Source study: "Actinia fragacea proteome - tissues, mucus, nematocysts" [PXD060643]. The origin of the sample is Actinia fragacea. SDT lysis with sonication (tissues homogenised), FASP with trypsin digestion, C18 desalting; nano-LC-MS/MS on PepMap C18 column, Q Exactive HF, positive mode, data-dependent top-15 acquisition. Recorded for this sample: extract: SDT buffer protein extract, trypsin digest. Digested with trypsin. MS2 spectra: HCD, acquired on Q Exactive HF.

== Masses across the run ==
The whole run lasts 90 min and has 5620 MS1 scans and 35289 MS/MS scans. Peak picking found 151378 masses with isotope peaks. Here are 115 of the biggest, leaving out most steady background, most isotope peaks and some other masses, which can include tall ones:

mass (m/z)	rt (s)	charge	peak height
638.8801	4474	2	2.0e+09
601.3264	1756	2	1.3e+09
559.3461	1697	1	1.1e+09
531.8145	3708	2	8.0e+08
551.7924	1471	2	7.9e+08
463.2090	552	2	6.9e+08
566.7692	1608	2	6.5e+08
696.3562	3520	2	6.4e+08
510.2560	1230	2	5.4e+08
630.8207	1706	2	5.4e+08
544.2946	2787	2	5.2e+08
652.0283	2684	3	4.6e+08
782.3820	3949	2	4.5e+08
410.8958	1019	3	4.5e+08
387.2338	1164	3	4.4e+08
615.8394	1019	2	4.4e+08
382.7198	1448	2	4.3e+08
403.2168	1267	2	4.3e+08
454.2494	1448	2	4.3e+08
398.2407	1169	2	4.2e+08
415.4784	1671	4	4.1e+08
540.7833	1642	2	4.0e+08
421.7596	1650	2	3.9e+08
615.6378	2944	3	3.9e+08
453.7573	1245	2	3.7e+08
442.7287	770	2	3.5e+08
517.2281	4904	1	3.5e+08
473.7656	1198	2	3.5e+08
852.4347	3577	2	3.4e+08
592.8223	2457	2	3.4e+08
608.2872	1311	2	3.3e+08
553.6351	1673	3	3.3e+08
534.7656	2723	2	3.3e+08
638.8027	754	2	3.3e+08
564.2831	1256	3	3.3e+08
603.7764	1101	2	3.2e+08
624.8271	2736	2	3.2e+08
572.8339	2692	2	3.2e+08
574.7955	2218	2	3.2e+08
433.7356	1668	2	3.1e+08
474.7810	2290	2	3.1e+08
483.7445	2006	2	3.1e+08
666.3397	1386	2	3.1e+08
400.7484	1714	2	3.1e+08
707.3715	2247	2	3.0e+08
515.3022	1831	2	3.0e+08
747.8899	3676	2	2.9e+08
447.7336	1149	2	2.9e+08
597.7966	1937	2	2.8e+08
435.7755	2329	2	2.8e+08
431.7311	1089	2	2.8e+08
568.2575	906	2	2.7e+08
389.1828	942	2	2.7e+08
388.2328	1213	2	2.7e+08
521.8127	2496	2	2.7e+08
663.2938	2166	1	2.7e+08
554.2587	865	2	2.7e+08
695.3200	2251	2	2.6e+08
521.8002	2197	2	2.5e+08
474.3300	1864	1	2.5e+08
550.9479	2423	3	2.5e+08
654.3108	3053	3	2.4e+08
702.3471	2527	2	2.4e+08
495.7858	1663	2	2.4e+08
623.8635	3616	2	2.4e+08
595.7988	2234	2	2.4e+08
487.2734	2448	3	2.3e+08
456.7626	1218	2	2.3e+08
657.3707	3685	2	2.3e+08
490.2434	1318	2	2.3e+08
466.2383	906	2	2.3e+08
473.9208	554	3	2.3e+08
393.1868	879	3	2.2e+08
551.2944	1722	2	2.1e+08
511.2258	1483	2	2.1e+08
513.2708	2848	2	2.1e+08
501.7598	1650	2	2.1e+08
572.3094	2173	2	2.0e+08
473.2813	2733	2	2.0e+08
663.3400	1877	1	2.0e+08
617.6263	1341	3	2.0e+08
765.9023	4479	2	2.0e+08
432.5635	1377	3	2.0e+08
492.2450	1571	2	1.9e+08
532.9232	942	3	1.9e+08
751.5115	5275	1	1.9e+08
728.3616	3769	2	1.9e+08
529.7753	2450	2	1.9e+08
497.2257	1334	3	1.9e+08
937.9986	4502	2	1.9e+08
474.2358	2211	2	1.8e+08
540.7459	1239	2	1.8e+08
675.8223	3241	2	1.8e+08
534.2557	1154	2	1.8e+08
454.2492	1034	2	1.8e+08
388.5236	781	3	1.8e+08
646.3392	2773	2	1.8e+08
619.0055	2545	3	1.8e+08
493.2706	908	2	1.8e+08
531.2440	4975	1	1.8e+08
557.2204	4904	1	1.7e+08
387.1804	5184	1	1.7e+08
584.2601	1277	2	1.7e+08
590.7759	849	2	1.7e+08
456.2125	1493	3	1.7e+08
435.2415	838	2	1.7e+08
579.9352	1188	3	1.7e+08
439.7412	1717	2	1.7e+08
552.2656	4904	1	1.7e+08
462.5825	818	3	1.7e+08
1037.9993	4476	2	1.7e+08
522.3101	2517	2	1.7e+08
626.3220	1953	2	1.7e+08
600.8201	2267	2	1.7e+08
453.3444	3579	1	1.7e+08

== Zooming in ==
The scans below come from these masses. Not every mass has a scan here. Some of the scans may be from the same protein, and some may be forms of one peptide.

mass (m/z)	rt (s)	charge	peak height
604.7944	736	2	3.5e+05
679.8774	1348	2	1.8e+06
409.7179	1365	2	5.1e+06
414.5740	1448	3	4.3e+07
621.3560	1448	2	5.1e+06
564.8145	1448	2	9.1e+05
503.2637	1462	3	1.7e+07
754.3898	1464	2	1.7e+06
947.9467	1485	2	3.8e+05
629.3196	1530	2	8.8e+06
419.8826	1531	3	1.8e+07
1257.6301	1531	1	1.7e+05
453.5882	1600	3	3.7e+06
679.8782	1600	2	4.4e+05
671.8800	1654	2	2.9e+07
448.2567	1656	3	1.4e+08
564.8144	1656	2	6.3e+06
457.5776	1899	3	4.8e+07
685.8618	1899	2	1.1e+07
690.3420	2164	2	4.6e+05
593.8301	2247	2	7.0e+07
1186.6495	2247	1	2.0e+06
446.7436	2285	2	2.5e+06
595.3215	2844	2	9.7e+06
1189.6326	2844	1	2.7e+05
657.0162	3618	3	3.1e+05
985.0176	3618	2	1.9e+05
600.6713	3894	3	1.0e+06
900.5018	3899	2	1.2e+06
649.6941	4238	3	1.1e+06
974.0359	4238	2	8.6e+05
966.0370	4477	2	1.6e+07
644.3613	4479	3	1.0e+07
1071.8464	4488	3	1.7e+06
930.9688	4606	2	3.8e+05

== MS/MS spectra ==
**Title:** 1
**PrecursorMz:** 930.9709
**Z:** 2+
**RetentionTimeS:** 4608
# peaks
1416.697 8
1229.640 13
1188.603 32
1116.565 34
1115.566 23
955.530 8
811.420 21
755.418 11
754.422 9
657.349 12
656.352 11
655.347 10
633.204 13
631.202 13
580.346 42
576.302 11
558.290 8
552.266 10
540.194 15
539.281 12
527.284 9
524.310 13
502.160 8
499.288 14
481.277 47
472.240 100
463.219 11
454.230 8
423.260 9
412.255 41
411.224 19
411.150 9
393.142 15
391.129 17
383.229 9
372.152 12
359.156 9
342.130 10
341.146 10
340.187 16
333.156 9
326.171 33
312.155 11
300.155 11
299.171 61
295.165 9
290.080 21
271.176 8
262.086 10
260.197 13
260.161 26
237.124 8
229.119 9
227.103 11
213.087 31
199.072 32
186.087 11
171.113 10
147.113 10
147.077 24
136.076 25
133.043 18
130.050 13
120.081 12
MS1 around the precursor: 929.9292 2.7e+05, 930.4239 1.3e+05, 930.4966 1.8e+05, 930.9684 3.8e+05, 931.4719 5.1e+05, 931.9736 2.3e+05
Fragment annotation: 147.077 [y1 +Q], 260.161 [y2 +L], 472.240 [y4 +PD], 811.420 [y7 +PEI], 171.113 [b2 +AV], 300.155 [b3 +E], 463.219 [b4 +Y], 576.302 [b5 +L], 130.050 [y1-NH3], 454.230 [y4-H2O], 558.290 [b5-H2O], 326.171 [IPD internal], 340.187 [EIP internal], 552.266 [PEIPD internal], 136.076 [imm. Y]
Best candidate: AVEYLMTEIPEIPDLQ
Certainty: 99%
From: UV excision repair protein RAD23 (LOC116298505, A0A6P8I2V1, Actinia tenebrosa)

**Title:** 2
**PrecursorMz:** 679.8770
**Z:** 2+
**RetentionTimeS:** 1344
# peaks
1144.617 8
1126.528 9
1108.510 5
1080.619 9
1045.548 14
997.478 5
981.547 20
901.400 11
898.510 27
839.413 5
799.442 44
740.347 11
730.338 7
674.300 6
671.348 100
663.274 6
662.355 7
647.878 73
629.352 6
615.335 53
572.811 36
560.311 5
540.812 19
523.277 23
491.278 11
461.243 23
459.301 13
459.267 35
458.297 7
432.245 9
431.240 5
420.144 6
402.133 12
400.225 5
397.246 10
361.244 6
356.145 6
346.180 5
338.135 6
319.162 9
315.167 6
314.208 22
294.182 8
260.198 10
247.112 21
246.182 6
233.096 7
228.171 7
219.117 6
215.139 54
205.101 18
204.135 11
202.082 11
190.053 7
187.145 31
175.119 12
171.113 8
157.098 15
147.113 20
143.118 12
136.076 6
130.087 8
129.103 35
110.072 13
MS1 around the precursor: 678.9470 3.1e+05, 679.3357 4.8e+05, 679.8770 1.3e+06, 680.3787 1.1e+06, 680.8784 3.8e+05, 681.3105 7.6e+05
Fragment annotation: 175.119 [y1 +R], 459.267 [y4 +GVQ], 671.348 [y6 +PD], 799.442 [y7 +K], 400.225 [y7²⁺], 898.510 [y8 +V], 1045.548 [y9 +M[+15.9949]], 523.277 [y9²⁺], 1144.617 [y10 +V], 572.811 [y10²⁺], 629.352 [y11²⁺ +L], 215.139 [b2 +TL], 314.208 [b3 +V], 461.243 [b4 +M[+15.9949]], 560.311 [b5 +V], 981.547 [y9-CH4SO], 491.278 [y9-CH4SO²⁺], 1080.619 [y10-CH4SO], 540.812 [y10-CH4SO²⁺], 397.246 [b4-CH4SO], 187.145 [a2], 647.878 [prec-CH4SO²⁺], 129.103 [GV-CO internal], 157.098 [GV internal], 219.117 [VM[+15.9949]-CO internal], 228.171 [VK internal], 247.112 [VM[+15.9949] internal], 346.180 [VM[+15.9949]V internal]
Best candidate: TLVM[+15.9949]VKPDGVQR
Certainty: 99%
From: Nucleoside diphosphate kinase (LOC116296968, A0A6P8I8H1, Actinia tenebrosa)

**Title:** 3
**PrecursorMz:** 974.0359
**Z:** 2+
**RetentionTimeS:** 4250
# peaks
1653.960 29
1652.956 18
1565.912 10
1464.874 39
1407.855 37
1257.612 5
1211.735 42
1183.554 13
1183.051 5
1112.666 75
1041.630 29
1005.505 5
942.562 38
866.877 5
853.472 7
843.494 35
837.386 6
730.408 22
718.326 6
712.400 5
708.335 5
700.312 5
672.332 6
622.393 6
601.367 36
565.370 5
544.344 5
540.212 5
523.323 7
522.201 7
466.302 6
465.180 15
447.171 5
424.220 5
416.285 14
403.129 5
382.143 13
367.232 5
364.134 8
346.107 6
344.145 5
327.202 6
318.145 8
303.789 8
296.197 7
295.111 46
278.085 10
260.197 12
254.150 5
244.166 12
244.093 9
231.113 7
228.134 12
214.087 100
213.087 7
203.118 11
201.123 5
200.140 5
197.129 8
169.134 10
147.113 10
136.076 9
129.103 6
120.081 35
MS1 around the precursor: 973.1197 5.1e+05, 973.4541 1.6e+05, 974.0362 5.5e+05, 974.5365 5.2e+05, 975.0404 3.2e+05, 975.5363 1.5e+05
Fragment annotation: 147.113 [y1 +K], 260.197 [y2 +I], 416.285 [y4 +GV], 544.344 [y5 +Q], 601.367 [y6 +G], 730.408 [y7 +E], 843.494 [y8 +L], 942.562 [y9 +V], 1041.630 [y10 +V], 1112.666 [y11 +A], 1211.735 [y12 +V], 1407.855 [y14 +PV], 1464.874 [y15 +G], 1565.912 [y16 +T], 1652.956 [y17 +S], 295.111 [b2 +FM[+15.9949]], 382.143 [b3 +S], 540.212 [b5 +TG], 1005.505 [b10], 129.103 [y1-H2O], 712.400 [y7-H2O], 231.113 [b2-CH4SO], 318.145 [b3-CH4SO], 364.134 [b3-H2O], 465.180 [b4-H2O], 522.201 [b5-H2O], 672.332 [b7-CH4SO], 718.326 [b7-H2O], 169.134 [PV-CO internal], 197.129 [PV internal], 254.150 [GPV internal], 296.197 [PVV internal], 367.232 [PVVA internal], 466.302 [PVVAV internal], 565.370 [PVVAVV internal], 120.081 [imm. F], 1653.960 [y17 13C]
Best candidate: FM[+15.9949]STGPVVAVVLEGQGVIK
Certainty: 99%
From: Nucleoside diphosphate kinase (LOC116296968, A0A6P8I8H1, Actinia tenebrosa)

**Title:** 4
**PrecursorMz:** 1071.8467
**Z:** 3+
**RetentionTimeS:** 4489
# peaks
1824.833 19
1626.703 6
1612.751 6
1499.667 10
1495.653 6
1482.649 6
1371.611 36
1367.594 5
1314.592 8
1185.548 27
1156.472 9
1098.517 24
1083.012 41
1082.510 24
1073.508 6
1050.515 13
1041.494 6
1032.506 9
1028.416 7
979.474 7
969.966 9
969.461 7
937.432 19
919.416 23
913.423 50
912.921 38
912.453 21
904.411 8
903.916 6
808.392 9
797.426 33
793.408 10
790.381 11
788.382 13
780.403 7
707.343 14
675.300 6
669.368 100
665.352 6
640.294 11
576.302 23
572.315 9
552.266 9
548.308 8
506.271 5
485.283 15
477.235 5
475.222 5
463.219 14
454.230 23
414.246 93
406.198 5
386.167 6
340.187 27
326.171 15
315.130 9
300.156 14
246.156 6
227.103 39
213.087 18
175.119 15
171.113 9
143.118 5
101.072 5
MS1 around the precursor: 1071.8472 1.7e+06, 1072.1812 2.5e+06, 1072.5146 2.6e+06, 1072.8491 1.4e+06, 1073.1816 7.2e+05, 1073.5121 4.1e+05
Against scan 1, this peptide measures about 1352.59 Da heavier. The peaks in common include that scan's b2, b3, b4 and b5. Shifted by that mass: scan 1's y1 to 1499.667 (y15 here), y2 to 1612.751 (y16 here), y4 to 1824.833 (y18 here).
Fragment annotation: 175.119 [y1 +R], 246.156 [y2 +A], 414.246 [y4 +PA], 485.283 [y5 +A], 572.315 [y6 +S], 669.368 [y7 +P], 797.426 [y8 +Q], 912.453 [y9 +D], 1041.494 [y10 +E], 1098.517 [y11 +G], 1185.548 [y12 +S], 1314.592 [y13 +E], 1371.611 [y14 +G], 1499.667 [y15 +Q], 1612.751 [y16 +L], 1824.833 [y18 +PD], 912.921 [y18²⁺], 969.461 [y19²⁺ +I], 1082.510 [y21²⁺ +PE], 171.113 [b2 +AV], 300.156 [b3 +E], 463.219 [b4 +Y], 576.302 [b5 +L], 707.343 [b6 +M], 808.392 [b7 +T], 937.432 [b8 +E], 1050.515 [b9 +I], 780.403 [y8-NH3], 1482.649 [y15-NH3], 903.916 [y18-H2O²⁺], 904.411 [y18-NH3²⁺], 1073.508 [y21-H2O²⁺], 790.381 [b7-H2O], 919.416 [b8-H2O], 1032.506 [b9-H2O], 143.118 [a2], 548.308 [a5], 213.087 [PD internal], 227.103 [PE internal], 315.130 [QGE internal], 326.171 [IPD internal], 340.187 [EIP internal], 406.198 [EYL internal], 454.230 [PDLQ internal], 475.222 [LMTE internal], 552.266 [PEIPD internal], 640.294 [PDLQGE internal], 665.352 [PEIPDL internal], 101.072 [imm. Q], 913.423 [y18²⁺ 13C], 969.966 [y19²⁺ 13C], 1083.012 [y21²⁺ 13C]
Best candidate: AVEYLMTEIPEIPDLQGESGEDQPSAPAAR
Certainty: 99%
From: UV excision repair protein RAD23 (LOC116298505, A0A6P8I2V1, Actinia tenebrosa)

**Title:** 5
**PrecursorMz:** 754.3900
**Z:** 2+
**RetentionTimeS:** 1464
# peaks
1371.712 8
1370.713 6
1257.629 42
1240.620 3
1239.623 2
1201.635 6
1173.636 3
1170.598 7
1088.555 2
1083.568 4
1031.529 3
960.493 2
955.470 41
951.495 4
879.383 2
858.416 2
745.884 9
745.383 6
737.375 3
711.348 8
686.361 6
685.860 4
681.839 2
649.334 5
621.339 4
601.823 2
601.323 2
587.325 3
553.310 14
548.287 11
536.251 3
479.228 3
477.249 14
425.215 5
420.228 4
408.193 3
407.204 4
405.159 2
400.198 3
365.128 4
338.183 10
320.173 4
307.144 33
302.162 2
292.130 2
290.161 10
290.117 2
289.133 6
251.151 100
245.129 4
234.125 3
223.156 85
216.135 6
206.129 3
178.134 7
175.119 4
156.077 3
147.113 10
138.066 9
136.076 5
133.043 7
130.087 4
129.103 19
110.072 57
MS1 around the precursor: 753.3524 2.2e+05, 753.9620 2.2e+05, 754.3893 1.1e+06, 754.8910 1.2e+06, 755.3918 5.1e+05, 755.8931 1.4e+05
Fragment annotation: 147.113 [y1 +K], 307.144 [y2 +C[+57.0215]], 420.228 [y3 +L], 477.249 [y4 +G], 548.287 [y5 +A], 711.348 [y6 +Y], 858.416 [y7 +F], 955.470 [y8 +P], 1083.568 [y9 +K], 1170.598 [y10 +S], 1257.629 [y11 +S], 1370.713 [y12 +L], 685.860 [y12²⁺], 251.151 [b2 +HL], 338.183 [b3 +S], 425.215 [b4 +S], 553.310 [b5 +K], 960.493 [b8 +PFY], 1031.529 [b9 +A], 1088.555 [b10 +G], 1201.635 [b11 +L], 601.323 [b11²⁺], 129.103 [y1-H2O], 130.087 [y1-NH3], 289.133 [y2-H2O], 290.117 [y2-NH3], 1239.623 [y11-H2O], 320.173 [b3-H2O], 407.204 [b4-H2O], 223.156 [a2], 1173.636 [a11], 745.383 [prec-H2O²⁺], 745.884 [prec-NH3²⁺], 216.135 [SK internal], 245.129 [PF internal], 292.130 [YAG internal], 408.193 [PFY internal], 479.228 [PFYA internal], 536.251 [PFYAG internal], 649.334 [PFYAGL internal], 110.072 [imm. H], 133.043 [imm. C(cam)], 136.076 [imm. Y], 601.823 [b11²⁺ 13C], 686.361 [y12²⁺ 13C], 1240.620 [y11-H2O 13C], 1371.712 [y12 13C]
Best candidate: HLSSKPFYAGLC[+57.0215]K
Certainty: 99%
From: Nucleoside diphosphate kinase (LOC116296968, A0A6P8I8H1, Actinia tenebrosa)

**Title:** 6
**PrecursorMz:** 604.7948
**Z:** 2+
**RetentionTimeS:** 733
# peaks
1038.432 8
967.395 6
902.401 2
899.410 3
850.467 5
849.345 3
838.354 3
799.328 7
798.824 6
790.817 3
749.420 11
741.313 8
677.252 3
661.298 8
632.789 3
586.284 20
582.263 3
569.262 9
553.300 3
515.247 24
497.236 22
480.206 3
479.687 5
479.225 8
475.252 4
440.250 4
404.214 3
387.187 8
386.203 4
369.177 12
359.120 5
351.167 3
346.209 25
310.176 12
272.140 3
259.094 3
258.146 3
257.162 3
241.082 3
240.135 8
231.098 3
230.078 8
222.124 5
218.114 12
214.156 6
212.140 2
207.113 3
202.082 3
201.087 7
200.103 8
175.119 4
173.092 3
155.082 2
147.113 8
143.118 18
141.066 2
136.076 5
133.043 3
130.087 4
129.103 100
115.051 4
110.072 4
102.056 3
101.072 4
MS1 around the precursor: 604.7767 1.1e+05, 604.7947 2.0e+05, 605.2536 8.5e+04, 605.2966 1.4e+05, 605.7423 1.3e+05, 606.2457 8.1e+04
Fragment annotation: 147.113 [y1 +K], 310.176 [y2 +Y], 553.300 [y4 +KD], 749.420 [y6 +PV], 850.467 [y7 +T], 230.078 [b2 +ND], 359.120 [b3 +E], 899.410 [b8], 129.103 [y1-H2O], 130.087 [y1-NH3], 202.082 [a2], 102.056 [imm. E], 136.076 [imm. Y]
Best candidate: NDETPVKDYK
Certainty: 85%
From: UV excision repair protein RAD23 (LOC116298505, A0A6P8I2V1, Actinia tenebrosa)

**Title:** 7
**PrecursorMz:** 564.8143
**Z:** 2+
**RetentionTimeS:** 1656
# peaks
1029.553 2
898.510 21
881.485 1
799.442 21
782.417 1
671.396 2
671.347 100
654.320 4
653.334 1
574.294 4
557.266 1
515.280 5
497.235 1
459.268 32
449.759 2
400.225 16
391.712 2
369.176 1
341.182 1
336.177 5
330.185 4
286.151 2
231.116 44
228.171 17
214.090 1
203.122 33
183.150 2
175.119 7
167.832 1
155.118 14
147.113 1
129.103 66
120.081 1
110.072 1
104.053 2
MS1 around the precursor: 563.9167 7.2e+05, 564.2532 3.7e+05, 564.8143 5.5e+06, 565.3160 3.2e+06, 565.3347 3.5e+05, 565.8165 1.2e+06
Compared with scan 2, this peptide measures about 230.13 Da lighter. Shared peaks include scan 2's y1, y4, y6, y7, y7²⁺ and y8. Moved by the same mass: scan 2's b4 to 231.116 (b2 here), b5 to 330.185 (b3 here).
Fragment annotation: 175.119 [y1 +R], 459.268 [y4 +GVQ], 574.294 [y5 +D], 671.347 [y6 +P], 336.177 [y6²⁺], 799.442 [y7 +K], 400.225 [y7²⁺], 898.510 [y8 +V], 449.759 [y8²⁺], 1029.553 [y9 +M], 515.280 [y9²⁺], 231.116 [b2 +VM], 330.185 [b3 +V], 286.151 [y2-NH3], 557.266 [y5-NH3], 654.320 [y6-NH3], 782.417 [y7-NH3], 391.712 [y7-NH3²⁺], 881.485 [y8-NH3], 653.334 [b6-NH3], 203.122 [a2], 228.171 [VK internal], 341.182 [KPD internal], 369.176 [PDGV internal], 497.235 [PDGVQ internal], 104.053 [imm. M]
Best candidate: VMVKPDGVQR
Certainty: 99%
From: Nucleoside diphosphate kinase (LOC116296968, A0A6P8I8H1, Actinia tenebrosa)

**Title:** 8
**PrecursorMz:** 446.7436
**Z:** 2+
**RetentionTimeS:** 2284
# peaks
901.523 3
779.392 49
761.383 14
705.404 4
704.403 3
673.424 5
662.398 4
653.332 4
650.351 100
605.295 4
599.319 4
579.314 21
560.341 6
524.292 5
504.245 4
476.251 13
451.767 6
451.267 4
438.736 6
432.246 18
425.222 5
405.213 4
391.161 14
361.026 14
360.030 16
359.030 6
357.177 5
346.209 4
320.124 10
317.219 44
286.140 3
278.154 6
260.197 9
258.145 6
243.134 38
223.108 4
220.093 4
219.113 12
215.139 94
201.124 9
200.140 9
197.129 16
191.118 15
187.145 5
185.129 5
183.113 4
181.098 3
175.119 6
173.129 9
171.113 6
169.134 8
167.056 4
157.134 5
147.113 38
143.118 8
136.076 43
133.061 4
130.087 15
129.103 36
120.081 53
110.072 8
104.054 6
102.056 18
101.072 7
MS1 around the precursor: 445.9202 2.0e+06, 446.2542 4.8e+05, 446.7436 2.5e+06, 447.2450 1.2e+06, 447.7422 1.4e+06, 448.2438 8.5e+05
Fragment annotation: 147.113 [y1 +K], 260.197 [y2 +L], 317.219 [y3 +G], 432.246 [y4 +D], 579.314 [y5 +F], 650.351 [y6 +A], 779.392 [y7 +E], 243.134 [b2 +LE], 129.103 [y1-H2O], 130.087 [y1-NH3], 761.383 [y7-H2O], 215.139 [a2], 143.118 [GL-CO internal], 171.113 [GL internal], 191.118 [AF-CO internal], 219.113 [AF internal], 286.140 [DGL internal], 320.124 [FDG internal], 391.161 [AFDG internal], 102.056 [imm. E], 120.081 [imm. F]
Best candidate: LEAFDGLK
Certainty: 99%
From: Uncharacterized protein LOC116291996 (LOC116291996, A0A6P8HGW9, Actinia tenebrosa)

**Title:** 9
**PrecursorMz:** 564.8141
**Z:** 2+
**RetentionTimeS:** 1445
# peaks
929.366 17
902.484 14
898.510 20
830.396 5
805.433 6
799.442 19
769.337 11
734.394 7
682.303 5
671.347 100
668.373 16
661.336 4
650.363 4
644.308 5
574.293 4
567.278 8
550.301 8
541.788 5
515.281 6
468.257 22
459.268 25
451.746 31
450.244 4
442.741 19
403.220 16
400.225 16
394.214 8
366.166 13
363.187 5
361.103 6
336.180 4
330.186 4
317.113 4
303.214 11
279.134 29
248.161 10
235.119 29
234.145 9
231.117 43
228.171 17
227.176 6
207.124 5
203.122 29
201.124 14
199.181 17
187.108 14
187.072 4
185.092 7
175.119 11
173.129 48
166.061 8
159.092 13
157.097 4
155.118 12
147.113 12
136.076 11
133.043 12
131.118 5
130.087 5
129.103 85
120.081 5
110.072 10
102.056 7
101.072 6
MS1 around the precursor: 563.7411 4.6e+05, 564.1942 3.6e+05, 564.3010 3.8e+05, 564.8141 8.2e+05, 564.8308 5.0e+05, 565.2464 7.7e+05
The same precursor as scan 7, but 4 min earlier. Recurring here: scan 7's y4, y5, y6, y6²⁺, y7, y7²⁺, y8 and y9²⁺.
Fragment annotation: 175.119 [y1 +R], 459.268 [y4 +GVQ], 574.293 [y5 +D], 671.347 [y6 +P], 336.180 [y6²⁺], 799.442 [y7 +K], 400.225 [y7²⁺], 898.510 [y8 +V], 515.281 [y9²⁺ +M], 231.117 [b2 +VM], 330.186 [b3 +V], 279.134 [y5-NH3²⁺], 203.122 [a2], 101.072 [imm. Q]
Best candidate: VMVKPDGVQR
Certainty: 99%
From: Nucleoside diphosphate kinase (LOC116296968, A0A6P8I8H1, Actinia tenebrosa)

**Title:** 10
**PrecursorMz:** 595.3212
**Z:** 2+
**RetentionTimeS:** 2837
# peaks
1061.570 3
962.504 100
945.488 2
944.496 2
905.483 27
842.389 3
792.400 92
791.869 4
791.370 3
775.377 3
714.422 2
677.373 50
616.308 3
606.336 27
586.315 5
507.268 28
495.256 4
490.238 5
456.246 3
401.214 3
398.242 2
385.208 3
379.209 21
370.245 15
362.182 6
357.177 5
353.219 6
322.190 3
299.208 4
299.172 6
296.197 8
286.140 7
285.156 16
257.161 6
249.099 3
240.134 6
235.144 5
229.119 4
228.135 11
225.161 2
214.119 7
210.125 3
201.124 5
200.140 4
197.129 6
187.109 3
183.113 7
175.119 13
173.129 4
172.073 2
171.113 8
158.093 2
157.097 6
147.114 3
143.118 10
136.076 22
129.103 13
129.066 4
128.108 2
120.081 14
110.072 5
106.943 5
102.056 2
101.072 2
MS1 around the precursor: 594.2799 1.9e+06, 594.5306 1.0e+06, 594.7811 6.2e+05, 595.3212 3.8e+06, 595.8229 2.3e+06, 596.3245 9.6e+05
Fragment annotation: 175.119 [y1 +R], 322.190 [y2 +F], 379.209 [y3 +G], 507.268 [y4 +Q], 606.336 [y5 +V], 677.373 [y6 +A], 792.400 [y7 +D], 905.483 [y8 +L], 962.504 [y9 +G], 1061.570 [y10 +V], 129.066 [b2 +AG], 228.135 [b3 +V], 285.156 [b4 +G], 398.242 [b5 +L], 158.093 [y1-NH3], 362.182 [y3-NH3], 490.238 [y4-NH3], 775.377 [y7-NH3], 944.496 [y9-H2O], 945.488 [y9-NH3], 210.125 [b3-H2O], 495.256 [b6-H2O], 101.072 [a2], 200.140 [a3], 257.161 [a4], 370.245 [a5], 586.315 [prec-H2O²⁺], 129.103 [GV-CO internal], 143.118 [GL-CO internal], 157.097 [GV internal], 171.113 [GL internal], 201.124 [LD-CO internal], 214.119 [GVG internal], 229.119 [LD internal], 286.140 [GLD internal], 299.172 [AVQ internal], 357.177 [GLDA internal], 385.208 [VGLD internal], 120.081 [imm. F]
Best candidate: AGVGLDAVQGFR
Certainty: 99%
From: Uncharacterized protein LOC116291996 (LOC116291996, A0A6P8HGW9, Actinia tenebrosa)

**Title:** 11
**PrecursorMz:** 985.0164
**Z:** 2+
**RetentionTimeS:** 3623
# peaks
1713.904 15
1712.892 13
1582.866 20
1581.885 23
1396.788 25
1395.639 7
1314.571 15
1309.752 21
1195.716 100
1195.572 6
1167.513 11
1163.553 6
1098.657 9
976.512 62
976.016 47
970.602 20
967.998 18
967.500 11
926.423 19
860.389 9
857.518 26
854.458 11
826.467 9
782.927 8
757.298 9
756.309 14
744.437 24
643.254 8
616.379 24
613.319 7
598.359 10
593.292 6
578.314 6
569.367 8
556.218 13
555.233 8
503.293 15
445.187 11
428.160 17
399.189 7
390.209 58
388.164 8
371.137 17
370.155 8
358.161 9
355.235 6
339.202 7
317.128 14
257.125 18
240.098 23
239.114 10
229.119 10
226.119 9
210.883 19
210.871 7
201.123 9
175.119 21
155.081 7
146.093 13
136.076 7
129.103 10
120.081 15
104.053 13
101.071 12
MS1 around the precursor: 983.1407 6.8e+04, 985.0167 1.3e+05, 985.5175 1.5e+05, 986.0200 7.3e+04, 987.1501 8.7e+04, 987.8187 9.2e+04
Fragment annotation: 175.119 [y1 +R], 390.209 [y3 +SQ], 503.293 [y4 +I], 616.379 [y5 +L], 744.437 [y6 +Q], 857.518 [y7 +L], 970.602 [y8 +L], 1098.657 [y9 +Q], 1195.716 [y10 +P], 598.359 [y10²⁺], 1309.752 [y11 +N], 1396.788 [y12 +S], 1581.885 [y14 +GQ], 1712.892 [y15 +M], 257.125 [b2 +QQ], 388.164 [b3 +M], 445.187 [b4 +G], 782.927 [y14-NH3²⁺], 239.114 [b2-H2O], 240.098 [b2-NH3], 370.155 [b3-H2O], 371.137 [b3-NH3], 428.160 [b4-NH3], 555.233 [b5-H2O], 556.218 [b5-NH3], 643.254 [b6-NH3], 756.309 [b7-H2O], 757.298 [b7-NH3], 101.071 [a1], 976.016 [prec-H2O²⁺], 976.512 [prec-NH3²⁺], 201.123 [IS internal], 226.119 [PQ internal], 317.128 [QMG internal], 339.202 [PQL internal], 355.235 [QLL internal], 104.053 [imm. M], 1713.904 [y15 13C]
Best candidate: QQMGQSNPQLLQLISQR
Certainty: 99%
From: UV excision repair protein RAD23 (LOC116298505, A0A6P8I2V1, Actinia tenebrosa)

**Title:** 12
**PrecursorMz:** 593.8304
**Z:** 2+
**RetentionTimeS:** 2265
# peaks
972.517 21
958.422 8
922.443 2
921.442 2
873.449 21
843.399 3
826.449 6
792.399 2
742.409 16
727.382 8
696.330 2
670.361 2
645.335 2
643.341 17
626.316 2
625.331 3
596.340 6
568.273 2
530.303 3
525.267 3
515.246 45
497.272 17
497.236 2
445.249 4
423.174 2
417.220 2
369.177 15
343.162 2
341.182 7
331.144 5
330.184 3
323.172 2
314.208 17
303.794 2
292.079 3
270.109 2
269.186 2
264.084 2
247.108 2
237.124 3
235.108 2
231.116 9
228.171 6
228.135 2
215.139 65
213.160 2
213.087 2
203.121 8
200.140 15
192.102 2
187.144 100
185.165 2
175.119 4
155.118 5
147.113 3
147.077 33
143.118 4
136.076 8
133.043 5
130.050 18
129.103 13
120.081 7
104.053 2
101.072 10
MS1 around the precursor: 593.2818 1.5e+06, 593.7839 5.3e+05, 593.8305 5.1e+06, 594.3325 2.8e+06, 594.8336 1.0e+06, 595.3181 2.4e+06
Compared with scan 2, the neutral mass is about 172.09 Da lighter. Recurring here: scan 2's b2 and b3. Moved by the same mass: that scan's y9 to 873.449 (y8 here), y10 to 972.517 (y9 here).
Fragment annotation: 147.077 [y1 +Q], 515.246 [y5], 643.341 [y6 +K], 742.409 [y7 +V], 873.449 [y8 +M], 972.517 [y9 +V], 215.139 [b2 +TL], 314.208 [b3 +V], 445.249 [b4 +M], 130.050 [y1-NH3], 228.135 [y2-H2O], 497.236 [y5-H2O], 625.331 [y6-H2O], 626.316 [y6-NH3], 187.144 [a2], 185.165 [LV-CO internal], 203.121 [VM-CO internal], 213.087 [PD internal], 213.160 [LV internal], 228.171 [VK internal], 231.116 [VM internal], 270.109 [PDG internal], 330.184 [VMV internal], 341.182 [KPD internal], 369.177 [PDGV internal], 101.072 [imm. Q], 104.053 [imm. M]
Best candidate: TLVMVKPDGVQ
Certainty: 99%
From: Nucleoside diphosphate kinase (LOC116296968, A0A6P8I8H1, Actinia tenebrosa)

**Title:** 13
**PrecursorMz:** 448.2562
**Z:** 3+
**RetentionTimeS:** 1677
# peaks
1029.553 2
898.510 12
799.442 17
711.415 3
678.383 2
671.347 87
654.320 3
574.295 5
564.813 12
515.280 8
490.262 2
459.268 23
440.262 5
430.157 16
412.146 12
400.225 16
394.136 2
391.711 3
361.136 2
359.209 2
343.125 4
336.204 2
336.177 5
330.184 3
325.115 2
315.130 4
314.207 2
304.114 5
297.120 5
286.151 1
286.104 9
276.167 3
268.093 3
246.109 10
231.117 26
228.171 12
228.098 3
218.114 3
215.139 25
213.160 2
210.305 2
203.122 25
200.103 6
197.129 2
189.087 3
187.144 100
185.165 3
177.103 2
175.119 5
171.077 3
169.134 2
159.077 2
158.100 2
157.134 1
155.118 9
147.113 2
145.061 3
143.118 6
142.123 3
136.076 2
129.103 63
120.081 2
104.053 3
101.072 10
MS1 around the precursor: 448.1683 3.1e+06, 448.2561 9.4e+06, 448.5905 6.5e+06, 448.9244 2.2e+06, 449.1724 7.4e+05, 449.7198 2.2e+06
Relative to scan 2, the neutral mass is about 15.99 Da lighter. The peaks in common include that scan's b2, b3, y1, y4, y6, y7, y7²⁺ and y8. Moved by the same mass, divided by the ion's charge: that scan's y9 to 1029.553, y9²⁺ to 515.280, y10²⁺ to 564.813.
Fragment annotation: 175.119 [y1 +R], 459.268 [y4 +GVQ], 574.295 [y5 +D], 671.347 [y6 +P], 336.177 [y6²⁺], 799.442 [y7 +K], 400.225 [y7²⁺], 898.510 [y8 +V], 1029.553 [y9 +M], 515.280 [y9²⁺], 564.813 [y10²⁺ +V], 215.139 [b2 +TL], 314.207 [b3 +V], 286.151 [y2-NH3], 654.320 [y6-NH3], 391.711 [y7-NH3²⁺], 197.129 [b2-H2O], 187.144 [a2], 185.165 [LV-CO internal], 203.122 [VM-CO internal], 213.160 [LV internal], 228.171 [VK internal], 231.117 [VM internal], 330.184 [VMV internal], 359.209 [MVK internal], 101.072 [imm. Q], 104.053 [imm. M]
Best candidate: TLVMVKPDGVQR
Certainty: 99%
From: Nucleoside diphosphate kinase (LOC116296968, A0A6P8I8H1, Actinia tenebrosa)

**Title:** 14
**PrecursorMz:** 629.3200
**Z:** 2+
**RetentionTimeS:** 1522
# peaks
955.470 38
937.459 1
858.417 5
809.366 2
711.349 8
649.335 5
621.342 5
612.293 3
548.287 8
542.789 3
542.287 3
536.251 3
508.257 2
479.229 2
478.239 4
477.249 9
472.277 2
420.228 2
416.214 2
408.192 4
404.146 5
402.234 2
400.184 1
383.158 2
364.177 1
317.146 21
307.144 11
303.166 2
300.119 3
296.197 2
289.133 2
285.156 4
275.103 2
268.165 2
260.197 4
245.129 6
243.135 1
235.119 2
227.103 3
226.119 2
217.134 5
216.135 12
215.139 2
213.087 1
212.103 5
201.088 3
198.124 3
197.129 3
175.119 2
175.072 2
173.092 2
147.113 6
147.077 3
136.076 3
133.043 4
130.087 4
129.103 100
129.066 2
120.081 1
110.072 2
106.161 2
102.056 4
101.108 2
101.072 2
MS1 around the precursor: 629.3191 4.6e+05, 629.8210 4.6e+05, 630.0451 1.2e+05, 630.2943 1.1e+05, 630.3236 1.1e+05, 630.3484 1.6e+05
Against scan 5, the neutral mass is about 250.14 Da lighter. Recurring here: scan 5's y1, y2, y3, y4, y5, y6, y7 and y8. Shifted by that mass: scan 5's b4 to 175.072 (b2 here), b5 to 303.166 (b3 here).
Fragment annotation: 147.113 [y1 +K], 307.144 [y2 +C[+57.0215]], 420.228 [y3 +L], 477.249 [y4 +G], 548.287 [y5 +A], 711.349 [y6 +Y], 858.417 [y7 +F], 955.470 [y8 +P], 478.239 [y8²⁺], 542.287 [y9²⁺ +K], 175.072 [b2 +SS], 303.166 [b3 +K], 129.103 [y1-H2O], 130.087 [y1-NH3], 289.133 [y2-H2O], 285.156 [b3-H2O], 147.077 [a2], 408.192 [PFY internal], 479.229 [PFYA internal], 536.251 [PFYAG internal], 649.335 [PFYAGL internal], 101.108 [imm. K], 120.081 [imm. F], 133.043 [imm. C(cam)], 136.076 [imm. Y], 542.789 [y9²⁺ 13C]
Best candidate: SSKPFYAGLC[+57.0215]K
Certainty: 99%
From: Nucleoside diphosphate kinase (LOC116296968, A0A6P8I8H1, Actinia tenebrosa)

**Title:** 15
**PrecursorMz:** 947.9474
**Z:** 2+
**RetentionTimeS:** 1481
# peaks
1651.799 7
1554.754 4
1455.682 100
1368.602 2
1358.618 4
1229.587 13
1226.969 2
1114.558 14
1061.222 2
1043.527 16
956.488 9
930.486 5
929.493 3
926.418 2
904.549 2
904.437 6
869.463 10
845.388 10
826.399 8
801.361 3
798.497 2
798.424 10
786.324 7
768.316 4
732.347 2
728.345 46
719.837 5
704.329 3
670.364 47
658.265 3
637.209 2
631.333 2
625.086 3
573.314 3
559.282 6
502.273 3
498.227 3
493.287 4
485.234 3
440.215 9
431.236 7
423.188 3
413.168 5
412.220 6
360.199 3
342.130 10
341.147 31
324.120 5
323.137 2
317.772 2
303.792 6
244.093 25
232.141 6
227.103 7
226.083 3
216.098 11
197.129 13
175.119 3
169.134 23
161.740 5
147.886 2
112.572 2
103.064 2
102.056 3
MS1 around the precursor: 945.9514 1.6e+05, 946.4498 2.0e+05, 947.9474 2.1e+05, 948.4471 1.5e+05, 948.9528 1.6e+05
Fragment annotation: 175.119 [y1 +R], 232.141 [y2 +G], 360.199 [y3 +Q], 431.236 [y4 +A], 502.273 [y5 +A], 573.314 [y6 +A], 670.364 [y7 +P], 798.424 [y8 +Q], 869.463 [y9 +A], 956.488 [y10 +S], 1043.527 [y11 +S], 1114.558 [y12 +A], 1229.587 [y13 +D], 1358.618 [y14 +E], 1455.682 [y15 +P], 728.345 [y15²⁺], 1554.754 [y16 +V], 1651.799 [y17 +P], 826.399 [y17²⁺], 244.093 [b2 +NE], 341.147 [b3 +P], 440.215 [b4 +V], 719.837 [y15-NH3²⁺], 226.083 [b2-H2O], 323.137 [b3-H2O], 324.120 [b3-NH3], 423.188 [b4-NH3], 216.098 [a2], 412.220 [a4], 169.134 [PV-CO internal], 197.129 [PV internal], 227.103 [EP internal], 342.130 [PED internal], 413.168 [PEDA internal], 102.056 [imm. E]
Best candidate: NEPVPEDASSAQPAAAQGR
Certainty: 99%
From: UV excision repair protein RAD23 (LOC116298505, A0A6P8I2V1, Actinia tenebrosa)

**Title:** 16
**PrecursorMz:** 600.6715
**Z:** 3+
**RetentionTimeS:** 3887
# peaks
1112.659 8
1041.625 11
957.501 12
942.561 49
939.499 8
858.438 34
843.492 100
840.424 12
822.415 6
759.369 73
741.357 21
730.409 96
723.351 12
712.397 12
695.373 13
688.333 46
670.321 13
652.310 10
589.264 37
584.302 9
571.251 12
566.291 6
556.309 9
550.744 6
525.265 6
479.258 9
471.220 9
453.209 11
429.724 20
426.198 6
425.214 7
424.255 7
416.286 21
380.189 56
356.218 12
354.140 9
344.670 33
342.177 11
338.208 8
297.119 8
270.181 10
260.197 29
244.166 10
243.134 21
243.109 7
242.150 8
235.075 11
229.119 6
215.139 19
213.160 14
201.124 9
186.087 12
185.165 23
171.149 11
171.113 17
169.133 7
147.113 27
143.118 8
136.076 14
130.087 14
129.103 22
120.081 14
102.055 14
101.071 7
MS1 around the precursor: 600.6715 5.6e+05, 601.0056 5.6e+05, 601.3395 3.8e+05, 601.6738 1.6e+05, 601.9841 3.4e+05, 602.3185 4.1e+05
Relative to scan 3, this peptide measures about 147.06 Da lighter. Shared peaks include that scan's y1, y2, y4, y7, y8, y9, y10 and y11. Moved by the same mass: scan 3's b3 to 235.075 (b2 here), b10 to 858.438 (b9 here).
Fragment annotation: 147.113 [y1 +K], 260.197 [y2 +I], 416.286 [y4 +GV], 730.409 [y7 +EGQ], 843.492 [y8 +L], 942.561 [y9 +V], 1041.625 [y10 +V], 1112.659 [y11 +A], 235.075 [b2 +M[+15.9949]S], 589.264 [b6], 688.333 [b7 +V], 759.369 [b8 +A], 858.438 [b9 +V], 957.501 [b10 +V], 129.103 [y1-H2O], 130.087 [y1-NH3], 712.397 [y7-H2O], 426.198 [b5-CH4SO], 525.265 [b6-CH4SO], 571.251 [b6-H2O], 670.321 [b7-H2O], 695.373 [b8-CH4SO], 741.357 [b8-H2O], 840.424 [b9-H2O], 939.499 [b10-H2O], 143.118 [VA-CO internal], 171.113 [VA internal], 185.165 [VL-CO internal], 186.087 [GQ internal], 213.160 [VL internal], 215.139 [LE-CO internal], 243.109 [GQG internal], 243.134 [LE internal], 270.181 [VVA internal], 342.177 [GQGV internal], 101.071 [imm. Q], 102.055 [imm. E]
Best candidate: M[+15.9949]STGPVVAVVLEGQGVIK
Certainty: 99%
From: Nucleoside diphosphate kinase (LOC116296968, A0A6P8I8H1, Actinia tenebrosa)

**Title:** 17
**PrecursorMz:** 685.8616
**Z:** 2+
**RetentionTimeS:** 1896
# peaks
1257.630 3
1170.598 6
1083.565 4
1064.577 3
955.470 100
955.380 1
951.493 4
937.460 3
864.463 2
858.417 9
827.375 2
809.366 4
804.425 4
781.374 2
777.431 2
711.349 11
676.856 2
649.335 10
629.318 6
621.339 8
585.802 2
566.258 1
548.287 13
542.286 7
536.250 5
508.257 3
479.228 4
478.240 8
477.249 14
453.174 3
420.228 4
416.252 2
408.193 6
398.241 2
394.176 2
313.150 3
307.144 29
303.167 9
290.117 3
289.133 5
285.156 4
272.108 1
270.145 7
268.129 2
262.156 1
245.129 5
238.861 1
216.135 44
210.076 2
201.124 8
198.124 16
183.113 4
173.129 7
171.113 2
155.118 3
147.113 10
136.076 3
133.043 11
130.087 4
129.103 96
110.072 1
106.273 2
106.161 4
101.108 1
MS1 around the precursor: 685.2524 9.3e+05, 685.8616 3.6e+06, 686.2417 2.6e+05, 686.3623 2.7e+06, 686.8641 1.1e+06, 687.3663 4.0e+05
Relative to scan 14, this peptide measures about 113.08 Da heavier. The peaks in common include scan 14's y3, y4, y5, y6, y7, y8, y8²⁺ and y9²⁺. Shifted by that mass: scan 14's b3 to 416.252 (b4 here).
Fragment annotation: 147.113 [y1 +K], 307.144 [y2 +C[+57.0215]], 420.228 [y3 +L], 477.249 [y4 +G], 548.287 [y5 +A], 711.349 [y6 +Y], 858.417 [y7 +F], 955.470 [y8 +P], 478.240 [y8²⁺], 1083.565 [y9 +K], 542.286 [y9²⁺], 1170.598 [y10 +S], 585.802 [y10²⁺], 1257.630 [y11 +S], 629.318 [y11²⁺], 201.124 [b2 +LS], 416.252 [b4 +SK], 951.493 [b9], 1064.577 [b10 +L], 129.103 [y1-H2O], 130.087 [y1-NH3], 289.133 [y2-H2O], 290.117 [y2-NH3], 183.113 [b2-H2O], 270.145 [b3-H2O], 398.241 [b4-H2O], 173.129 [a2], 676.856 [prec-H2O²⁺], 171.113 [GL internal], 198.124 [SK-H2O internal], 216.135 [SK internal], 245.129 [PF internal], 285.156 [SSK-H2O internal], 303.167 [SSK internal], 408.193 [PFY internal], 479.228 [PFYA internal], 536.250 [PFYAG internal], 649.335 [PFYAGL internal], 101.108 [imm. K], 133.043 [imm. C(cam)], 136.076 [imm. Y]
Best candidate: LSSKPFYAGLC[+57.0215]K
Certainty: 99%
From: Nucleoside diphosphate kinase (LOC116296968, A0A6P8I8H1, Actinia tenebrosa)

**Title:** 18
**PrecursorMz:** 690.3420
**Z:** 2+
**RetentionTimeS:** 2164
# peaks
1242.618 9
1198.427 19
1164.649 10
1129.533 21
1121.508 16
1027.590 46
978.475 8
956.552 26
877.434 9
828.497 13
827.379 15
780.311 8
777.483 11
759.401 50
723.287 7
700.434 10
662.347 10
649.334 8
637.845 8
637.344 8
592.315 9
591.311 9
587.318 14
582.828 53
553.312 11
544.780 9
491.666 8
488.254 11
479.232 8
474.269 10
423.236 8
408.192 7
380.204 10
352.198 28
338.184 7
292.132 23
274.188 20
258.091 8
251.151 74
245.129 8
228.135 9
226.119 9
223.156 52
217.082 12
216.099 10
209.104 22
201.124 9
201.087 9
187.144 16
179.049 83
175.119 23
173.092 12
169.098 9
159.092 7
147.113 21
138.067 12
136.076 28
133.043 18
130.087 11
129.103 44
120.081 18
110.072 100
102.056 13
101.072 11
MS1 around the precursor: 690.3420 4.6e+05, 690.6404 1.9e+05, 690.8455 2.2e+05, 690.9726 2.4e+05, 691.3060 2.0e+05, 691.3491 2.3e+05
Relative to scan 5, the neutral mass is about 128.10 Da lighter. The peaks in common include scan 5's b2, b3 and b5. Shifted by that mass: that scan's y2 to 179.049 (y1 here), y3 to 292.132 (y2 here), y8 to 827.379 (y7 here), y11 to 1129.533 (y10 here), y12 to 1242.618 (y11 here).
Fragment annotation: 179.049 [y1 +C[+57.0215]], 292.132 [y2 +L], 827.379 [y7], 1129.533 [y10 +SSK], 1242.618 [y11 +L], 251.151 [b2 +HL], 338.184 [b3 +S], 553.312 [b5 +SK], 544.780 [b10²⁺], 592.315 [b11-H2O²⁺], 223.156 [a2], 408.192 [PFY internal], 479.232 [PFYA internal], 649.334 [PFYAGL internal], 110.072 [imm. H], 120.081 [imm. F], 133.043 [imm. C(cam)], 136.076 [imm. Y]
Best candidate: HLSSKPFYAGLC[+57.0215]
Certainty: 99%
From: Nucleoside diphosphate kinase (LOC116296968, A0A6P8I8H1, Actinia tenebrosa)

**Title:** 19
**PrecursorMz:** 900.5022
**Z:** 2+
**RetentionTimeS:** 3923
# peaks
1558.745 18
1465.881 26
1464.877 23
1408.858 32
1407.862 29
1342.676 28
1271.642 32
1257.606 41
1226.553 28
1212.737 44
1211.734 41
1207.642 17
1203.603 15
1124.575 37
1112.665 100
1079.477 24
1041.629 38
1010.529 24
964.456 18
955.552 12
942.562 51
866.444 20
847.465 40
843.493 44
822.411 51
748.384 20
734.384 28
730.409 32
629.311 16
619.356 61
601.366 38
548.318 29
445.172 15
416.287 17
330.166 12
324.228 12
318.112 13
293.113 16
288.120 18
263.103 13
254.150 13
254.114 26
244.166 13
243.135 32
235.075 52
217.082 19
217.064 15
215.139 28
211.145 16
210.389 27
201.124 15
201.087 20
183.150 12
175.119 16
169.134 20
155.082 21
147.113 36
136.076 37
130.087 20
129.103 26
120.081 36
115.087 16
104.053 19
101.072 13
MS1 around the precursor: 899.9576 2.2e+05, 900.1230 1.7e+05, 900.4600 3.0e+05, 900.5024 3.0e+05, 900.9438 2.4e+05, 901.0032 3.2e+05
The same neutral mass as scan 16, in a different charge state. The peaks in common include that scan's b2, y1, y4, y7, y8, y9, y10 and y11.
Fragment annotation: 147.113 [y1 +K], 416.287 [y4 +GVI], 601.366 [y6 +GQ], 730.409 [y7 +E], 843.493 [y8 +L], 942.562 [y9 +V], 1041.629 [y10 +V], 1112.665 [y11 +A], 1211.734 [y12 +V], 1407.862 [y14 +PV], 1464.877 [y15 +G], 235.075 [b2 +M[+15.9949]S], 129.103 [y1-H2O], 130.087 [y1-NH3], 217.064 [b2-H2O], 318.112 [b3-H2O], 254.150 [GPV internal], 101.072 [imm. Q], 104.053 [imm. M], 1212.737 [y12 13C], 1408.858 [y14 13C], 1465.881 [y15 13C]
Best candidate: M[+15.9949]STGPVVAVVLEGQGVIK
Certainty: 99%
From: Nucleoside diphosphate kinase (LOC116296968, A0A6P8I8H1, Actinia tenebrosa)

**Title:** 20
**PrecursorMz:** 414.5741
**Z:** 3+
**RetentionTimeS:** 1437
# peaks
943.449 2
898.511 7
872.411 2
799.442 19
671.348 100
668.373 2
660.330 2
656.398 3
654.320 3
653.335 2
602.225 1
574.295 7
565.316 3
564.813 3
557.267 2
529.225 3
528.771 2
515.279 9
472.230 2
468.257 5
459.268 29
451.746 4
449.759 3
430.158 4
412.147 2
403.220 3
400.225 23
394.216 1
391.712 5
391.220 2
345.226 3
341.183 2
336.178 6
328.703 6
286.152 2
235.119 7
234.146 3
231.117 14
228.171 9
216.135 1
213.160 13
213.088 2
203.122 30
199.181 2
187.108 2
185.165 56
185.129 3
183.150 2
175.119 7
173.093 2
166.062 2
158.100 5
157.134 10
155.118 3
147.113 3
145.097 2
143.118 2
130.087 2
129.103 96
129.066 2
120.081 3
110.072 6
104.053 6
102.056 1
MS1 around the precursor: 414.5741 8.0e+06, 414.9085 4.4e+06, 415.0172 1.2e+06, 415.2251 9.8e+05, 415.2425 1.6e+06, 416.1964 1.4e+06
Relative to scan 13, the neutral mass is about 101.05 Da lighter. Shared peaks include that scan's y5, y6, y6²⁺, y7, y7²⁺, y8, y9²⁺ and y10²⁺. Moved by the same mass: that scan's b3 to 213.160 (b2 here).
Fragment annotation: 175.119 [y1 +R], 459.268 [y4 +GVQ], 574.295 [y5 +D], 671.348 [y6 +P], 336.178 [y6²⁺], 799.442 [y7 +K], 400.225 [y7²⁺], 898.511 [y8 +V], 449.759 [y8²⁺], 515.279 [y9²⁺ +M], 564.813 [y10²⁺ +V], 213.160 [b2 +LV], 286.152 [y2-NH3], 557.267 [y5-NH3], 653.335 [y6-H2O], 654.320 [y6-NH3], 391.220 [y7-H2O²⁺], 391.712 [y7-NH3²⁺], 185.165 [a2], 203.122 [VM-CO internal], 213.088 [PD internal], 228.171 [VK internal], 231.117 [VM internal], 341.183 [KPD internal], 104.053 [imm. M], 565.316 [y10²⁺ 13C]
Best candidate: LVMVKPDGVQR
Certainty: 99%
From: Nucleoside diphosphate kinase (LOC116296968, A0A6P8I8H1, Actinia tenebrosa)

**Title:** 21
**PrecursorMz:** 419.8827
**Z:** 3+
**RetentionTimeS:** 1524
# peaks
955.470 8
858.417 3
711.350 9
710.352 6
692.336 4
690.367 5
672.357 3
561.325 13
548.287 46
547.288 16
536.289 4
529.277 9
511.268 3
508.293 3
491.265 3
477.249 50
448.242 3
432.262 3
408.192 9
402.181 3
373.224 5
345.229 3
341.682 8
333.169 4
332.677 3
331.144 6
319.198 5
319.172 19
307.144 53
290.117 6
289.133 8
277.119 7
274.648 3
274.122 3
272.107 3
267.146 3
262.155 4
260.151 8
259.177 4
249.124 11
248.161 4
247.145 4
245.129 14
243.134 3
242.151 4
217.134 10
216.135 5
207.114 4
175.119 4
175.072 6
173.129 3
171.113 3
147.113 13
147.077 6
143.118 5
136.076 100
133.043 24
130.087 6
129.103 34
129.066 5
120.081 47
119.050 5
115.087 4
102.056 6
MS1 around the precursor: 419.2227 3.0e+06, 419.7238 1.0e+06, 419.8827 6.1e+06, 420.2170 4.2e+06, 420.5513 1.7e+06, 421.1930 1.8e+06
Same neutral mass as scan 14, in a different charge state and at about the same time. Recurring here: that scan's b2, y1, y2, y4, y5, y6, y7 and y8.
Fragment annotation: 147.113 [y1 +K], 307.144 [y2 +C[+57.0215]], 477.249 [y4 +GL], 548.287 [y5 +A], 274.648 [y5²⁺], 711.350 [y6 +Y], 858.417 [y7 +F], 955.470 [y8 +P], 175.072 [b2 +SS], 547.288 [b5 +KPF], 710.352 [b6 +Y], 129.103 [y1-H2O], 130.087 [y1-NH3], 289.133 [y2-H2O], 290.117 [y2-NH3], 529.277 [b5-H2O], 692.336 [b6-H2O], 147.077 [a2], 129.066 [AG internal], 143.118 [GL-CO internal], 171.113 [GL internal], 216.135 [SK internal], 217.134 [PF-CO internal], 242.151 [AGL internal], 245.129 [PF internal], 274.122 [LC[+57.0215] internal], 331.144 [GLC[+57.0215] internal], 373.224 [KPF internal], 402.181 [AGLC[+57.0215] internal], 408.192 [PFY internal], 536.289 [KPFY internal], 120.081 [imm. F], 133.043 [imm. C(cam)], 136.076 [imm. Y]
Best candidate: SSKPFYAGLC[+57.0215]K
Certainty: 99%
From: Nucleoside diphosphate kinase (LOC116296968, A0A6P8I8H1, Actinia tenebrosa)

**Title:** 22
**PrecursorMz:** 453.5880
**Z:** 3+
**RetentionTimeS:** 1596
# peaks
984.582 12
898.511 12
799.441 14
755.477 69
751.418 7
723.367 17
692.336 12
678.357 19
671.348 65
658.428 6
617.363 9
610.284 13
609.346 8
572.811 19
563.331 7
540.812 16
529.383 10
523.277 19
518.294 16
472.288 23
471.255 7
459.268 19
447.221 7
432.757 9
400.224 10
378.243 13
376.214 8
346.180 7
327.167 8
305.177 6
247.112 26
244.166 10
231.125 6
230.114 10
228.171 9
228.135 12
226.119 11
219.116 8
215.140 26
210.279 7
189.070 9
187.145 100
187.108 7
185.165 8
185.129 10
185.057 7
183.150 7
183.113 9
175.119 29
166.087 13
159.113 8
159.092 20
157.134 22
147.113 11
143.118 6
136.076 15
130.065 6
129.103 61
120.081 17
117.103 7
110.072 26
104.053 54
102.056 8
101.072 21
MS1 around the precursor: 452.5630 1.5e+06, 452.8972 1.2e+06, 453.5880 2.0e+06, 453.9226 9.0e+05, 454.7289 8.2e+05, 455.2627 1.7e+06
Same neutral mass as scan 2, in a different charge state, but 4 min later. Shared peaks include scan 2's y1, y4, y6, y7, y7²⁺, y8, y9²⁺ and y10²⁺.
Fragment annotation: 175.119 [y1 +R], 459.268 [y4 +GVQ], 671.348 [y6 +PD], 799.441 [y7 +K], 400.224 [y7²⁺], 898.511 [y8 +V], 523.277 [y9²⁺ +M[+15.9949]], 572.811 [y10²⁺ +V], 215.140 [b2 +TL], 540.812 [y10-CH4SO²⁺], 187.145 [a2], 346.180 [VM[+15.9949]V internal], 101.072 [imm. Q], 104.053 [imm. M]
Best candidate: TLVM[+15.9949]VKPDGVQR
Certainty: 99%
From: Nucleoside diphosphate kinase (LOC116296968, A0A6P8I8H1, Actinia tenebrosa)

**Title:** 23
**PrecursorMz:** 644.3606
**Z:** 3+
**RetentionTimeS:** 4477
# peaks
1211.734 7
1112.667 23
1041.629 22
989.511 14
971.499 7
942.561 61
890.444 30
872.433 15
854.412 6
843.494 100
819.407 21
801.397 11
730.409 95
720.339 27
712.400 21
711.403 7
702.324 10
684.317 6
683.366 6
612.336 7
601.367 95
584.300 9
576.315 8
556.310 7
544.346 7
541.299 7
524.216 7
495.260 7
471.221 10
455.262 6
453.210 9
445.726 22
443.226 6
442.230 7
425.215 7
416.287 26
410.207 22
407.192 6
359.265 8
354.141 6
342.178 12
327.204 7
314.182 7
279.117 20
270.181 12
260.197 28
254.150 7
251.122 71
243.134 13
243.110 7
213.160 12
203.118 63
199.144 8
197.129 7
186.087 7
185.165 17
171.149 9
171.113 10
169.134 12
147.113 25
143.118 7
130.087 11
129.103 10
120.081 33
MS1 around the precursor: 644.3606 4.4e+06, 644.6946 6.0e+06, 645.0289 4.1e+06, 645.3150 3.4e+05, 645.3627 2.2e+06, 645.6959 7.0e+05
Compared with scan 3, the neutral mass is about 16.00 Da lighter. Recurring here: scan 3's y5, y6, y7, y8, y9, y10, y11 and y12. Shifted by that mass: scan 3's b2 to 279.117, b5 to 524.216, b10 to 989.511.
Fragment annotation: 147.113 [y1 +K], 260.197 [y2 +I], 359.265 [y3 +V], 416.287 [y4 +G], 544.346 [y5 +Q], 601.367 [y6 +G], 730.409 [y7 +E], 843.494 [y8 +L], 942.561 [y9 +V], 1041.629 [y10 +V], 1112.667 [y11 +A], 1211.734 [y12 +V], 279.117 [b2 +FM], 524.216 [b5 +STG], 720.339 [b7 +PV], 819.407 [b8 +V], 890.444 [b9 +A], 989.511 [b10 +V], 129.103 [y1-H2O], 130.087 [y1-NH3], 712.400 [y7-H2O], 702.324 [b7-H2O], 801.397 [b8-H2O], 872.433 [b9-H2O], 971.499 [b10-H2O], 251.122 [a2], 143.118 [VA-CO internal], 169.134 [PV-CO internal], 171.113 [VA internal], 171.149 [VV-CO internal], 185.165 [VL-CO internal], 186.087 [GQ internal], 197.129 [PV internal], 199.144 [VV internal], 213.160 [VL internal], 243.110 [GQG internal], 243.134 [LE internal], 254.150 [GPV internal], 270.181 [VVA internal], 342.178 [GQGV internal], 120.081 [imm. F]
Best candidate: FMSTGPVVAVVLEGQGVIK
Certainty: 99%
From: Nucleoside diphosphate kinase (LOC116296968, A0A6P8I8H1, Actinia tenebrosa)

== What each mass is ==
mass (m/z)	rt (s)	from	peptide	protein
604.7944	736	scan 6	NDETPVKDYK	UV excision repair protein RAD23 (A0A6P8I2V1)
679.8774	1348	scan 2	TLVM[+15.9949]VKPDGVQR	Nucleoside diphosphate kinase (A0A6P8I8H1)
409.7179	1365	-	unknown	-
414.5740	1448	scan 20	LVMVKPDGVQR	Nucleoside diphosphate kinase (A0A6P8I8H1)
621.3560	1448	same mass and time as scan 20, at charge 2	LVMVKPDGVQR	Nucleoside diphosphate kinase (A0A6P8I8H1)
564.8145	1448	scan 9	VMVKPDGVQR	Nucleoside diphosphate kinase (A0A6P8I8H1)
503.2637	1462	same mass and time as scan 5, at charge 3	HLSSKPFYAGLC[+57.0215]K	Nucleoside diphosphate kinase (A0A6P8I8H1)
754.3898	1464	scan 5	HLSSKPFYAGLC[+57.0215]K	Nucleoside diphosphate kinase (A0A6P8I8H1)
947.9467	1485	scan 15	NEPVPEDASSAQPAAAQGR	UV excision repair protein RAD23 (A0A6P8I2V1)
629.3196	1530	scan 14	SSKPFYAGLC[+57.0215]K	Nucleoside diphosphate kinase (A0A6P8I8H1)
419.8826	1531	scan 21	SSKPFYAGLC[+57.0215]K	Nucleoside diphosphate kinase (A0A6P8I8H1)
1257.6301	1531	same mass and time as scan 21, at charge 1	SSKPFYAGLC[+57.0215]K	Nucleoside diphosphate kinase (A0A6P8I8H1)
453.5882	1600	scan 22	TLVM[+15.9949]VKPDGVQR	Nucleoside diphosphate kinase (A0A6P8I8H1)
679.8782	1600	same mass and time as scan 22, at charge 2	TLVM[+15.9949]VKPDGVQR	Nucleoside diphosphate kinase (A0A6P8I8H1)
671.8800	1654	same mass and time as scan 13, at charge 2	TLVMVKPDGVQR	Nucleoside diphosphate kinase (A0A6P8I8H1)
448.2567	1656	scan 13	TLVMVKPDGVQR	Nucleoside diphosphate kinase (A0A6P8I8H1)
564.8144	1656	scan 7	VMVKPDGVQR	Nucleoside diphosphate kinase (A0A6P8I8H1)
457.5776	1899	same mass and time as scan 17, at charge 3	LSSKPFYAGLC[+57.0215]K	Nucleoside diphosphate kinase (A0A6P8I8H1)
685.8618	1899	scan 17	LSSKPFYAGLC[+57.0215]K	Nucleoside diphosphate kinase (A0A6P8I8H1)
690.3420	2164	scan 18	HLSSKPFYAGLC[+57.0215]	Nucleoside diphosphate kinase (A0A6P8I8H1)
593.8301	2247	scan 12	TLVMVKPDGVQ	Nucleoside diphosphate kinase (A0A6P8I8H1)
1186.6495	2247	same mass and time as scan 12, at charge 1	TLVMVKPDGVQ	Nucleoside diphosphate kinase (A0A6P8I8H1)
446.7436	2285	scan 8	LEAFDGLK	Uncharacterized protein LOC116291996 (A0A6P8HGW9)
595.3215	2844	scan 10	AGVGLDAVQGFR	Uncharacterized protein LOC116291996 (A0A6P8HGW9)
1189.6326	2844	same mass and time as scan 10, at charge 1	AGVGLDAVQGFR	Uncharacterized protein LOC116291996 (A0A6P8HGW9)
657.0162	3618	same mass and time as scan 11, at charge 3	QQMGQSNPQLLQLISQR	UV excision repair protein RAD23 (A0A6P8I2V1)
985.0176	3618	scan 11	QQMGQSNPQLLQLISQR	UV excision repair protein RAD23 (A0A6P8I2V1)
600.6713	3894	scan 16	M[+15.9949]STGPVVAVVLEGQGVIK	Nucleoside diphosphate kinase (A0A6P8I8H1)
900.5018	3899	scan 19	M[+15.9949]STGPVVAVVLEGQGVIK	Nucleoside diphosphate kinase (A0A6P8I8H1)
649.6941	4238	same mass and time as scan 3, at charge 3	FM[+15.9949]STGPVVAVVLEGQGVIK	Nucleoside diphosphate kinase (A0A6P8I8H1)
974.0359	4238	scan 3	FM[+15.9949]STGPVVAVVLEGQGVIK	Nucleoside diphosphate kinase (A0A6P8I8H1)
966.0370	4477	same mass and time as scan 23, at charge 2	FMSTGPVVAVVLEGQGVIK	Nucleoside diphosphate kinase (A0A6P8I8H1)
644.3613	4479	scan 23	FMSTGPVVAVVLEGQGVIK	Nucleoside diphosphate kinase (A0A6P8I8H1)
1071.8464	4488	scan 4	AVEYLMTEIPEIPDLQGESGEDQPSAPAAR	UV excision repair protein RAD23 (A0A6P8I2V1)
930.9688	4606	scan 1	AVEYLMTEIPEIPDLQ	UV excision repair protein RAD23 (A0A6P8I2V1)

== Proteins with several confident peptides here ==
- Scans 1, 4, 6, 11 and 15: 5 peptides of UV excision repair protein RAD23 (LOC116298505, A0A6P8I2V1, Actinia tenebrosa). These scans cover residues 54-63, 211-240, 279-295 and 304-322 of its 397 residues.
- Scans 2, 3, 5, 7, 9, 12, 13, 14, 16, 17, 18, 19, 20, 21, 22 and 23: 10 peptides of Nucleoside diphosphate kinase (LOC116296968, A0A6P8I8H1, Actinia tenebrosa). These scans cover residues 8-19 and 55-86 of its 151 residues.
- Scans 8 and 10: 2 peptides of Uncharacterized protein LOC116291996 (LOC116291996, A0A6P8HGW9, Actinia tenebrosa). These scans cover residues 78-85 and 155-166 of its 382 residues.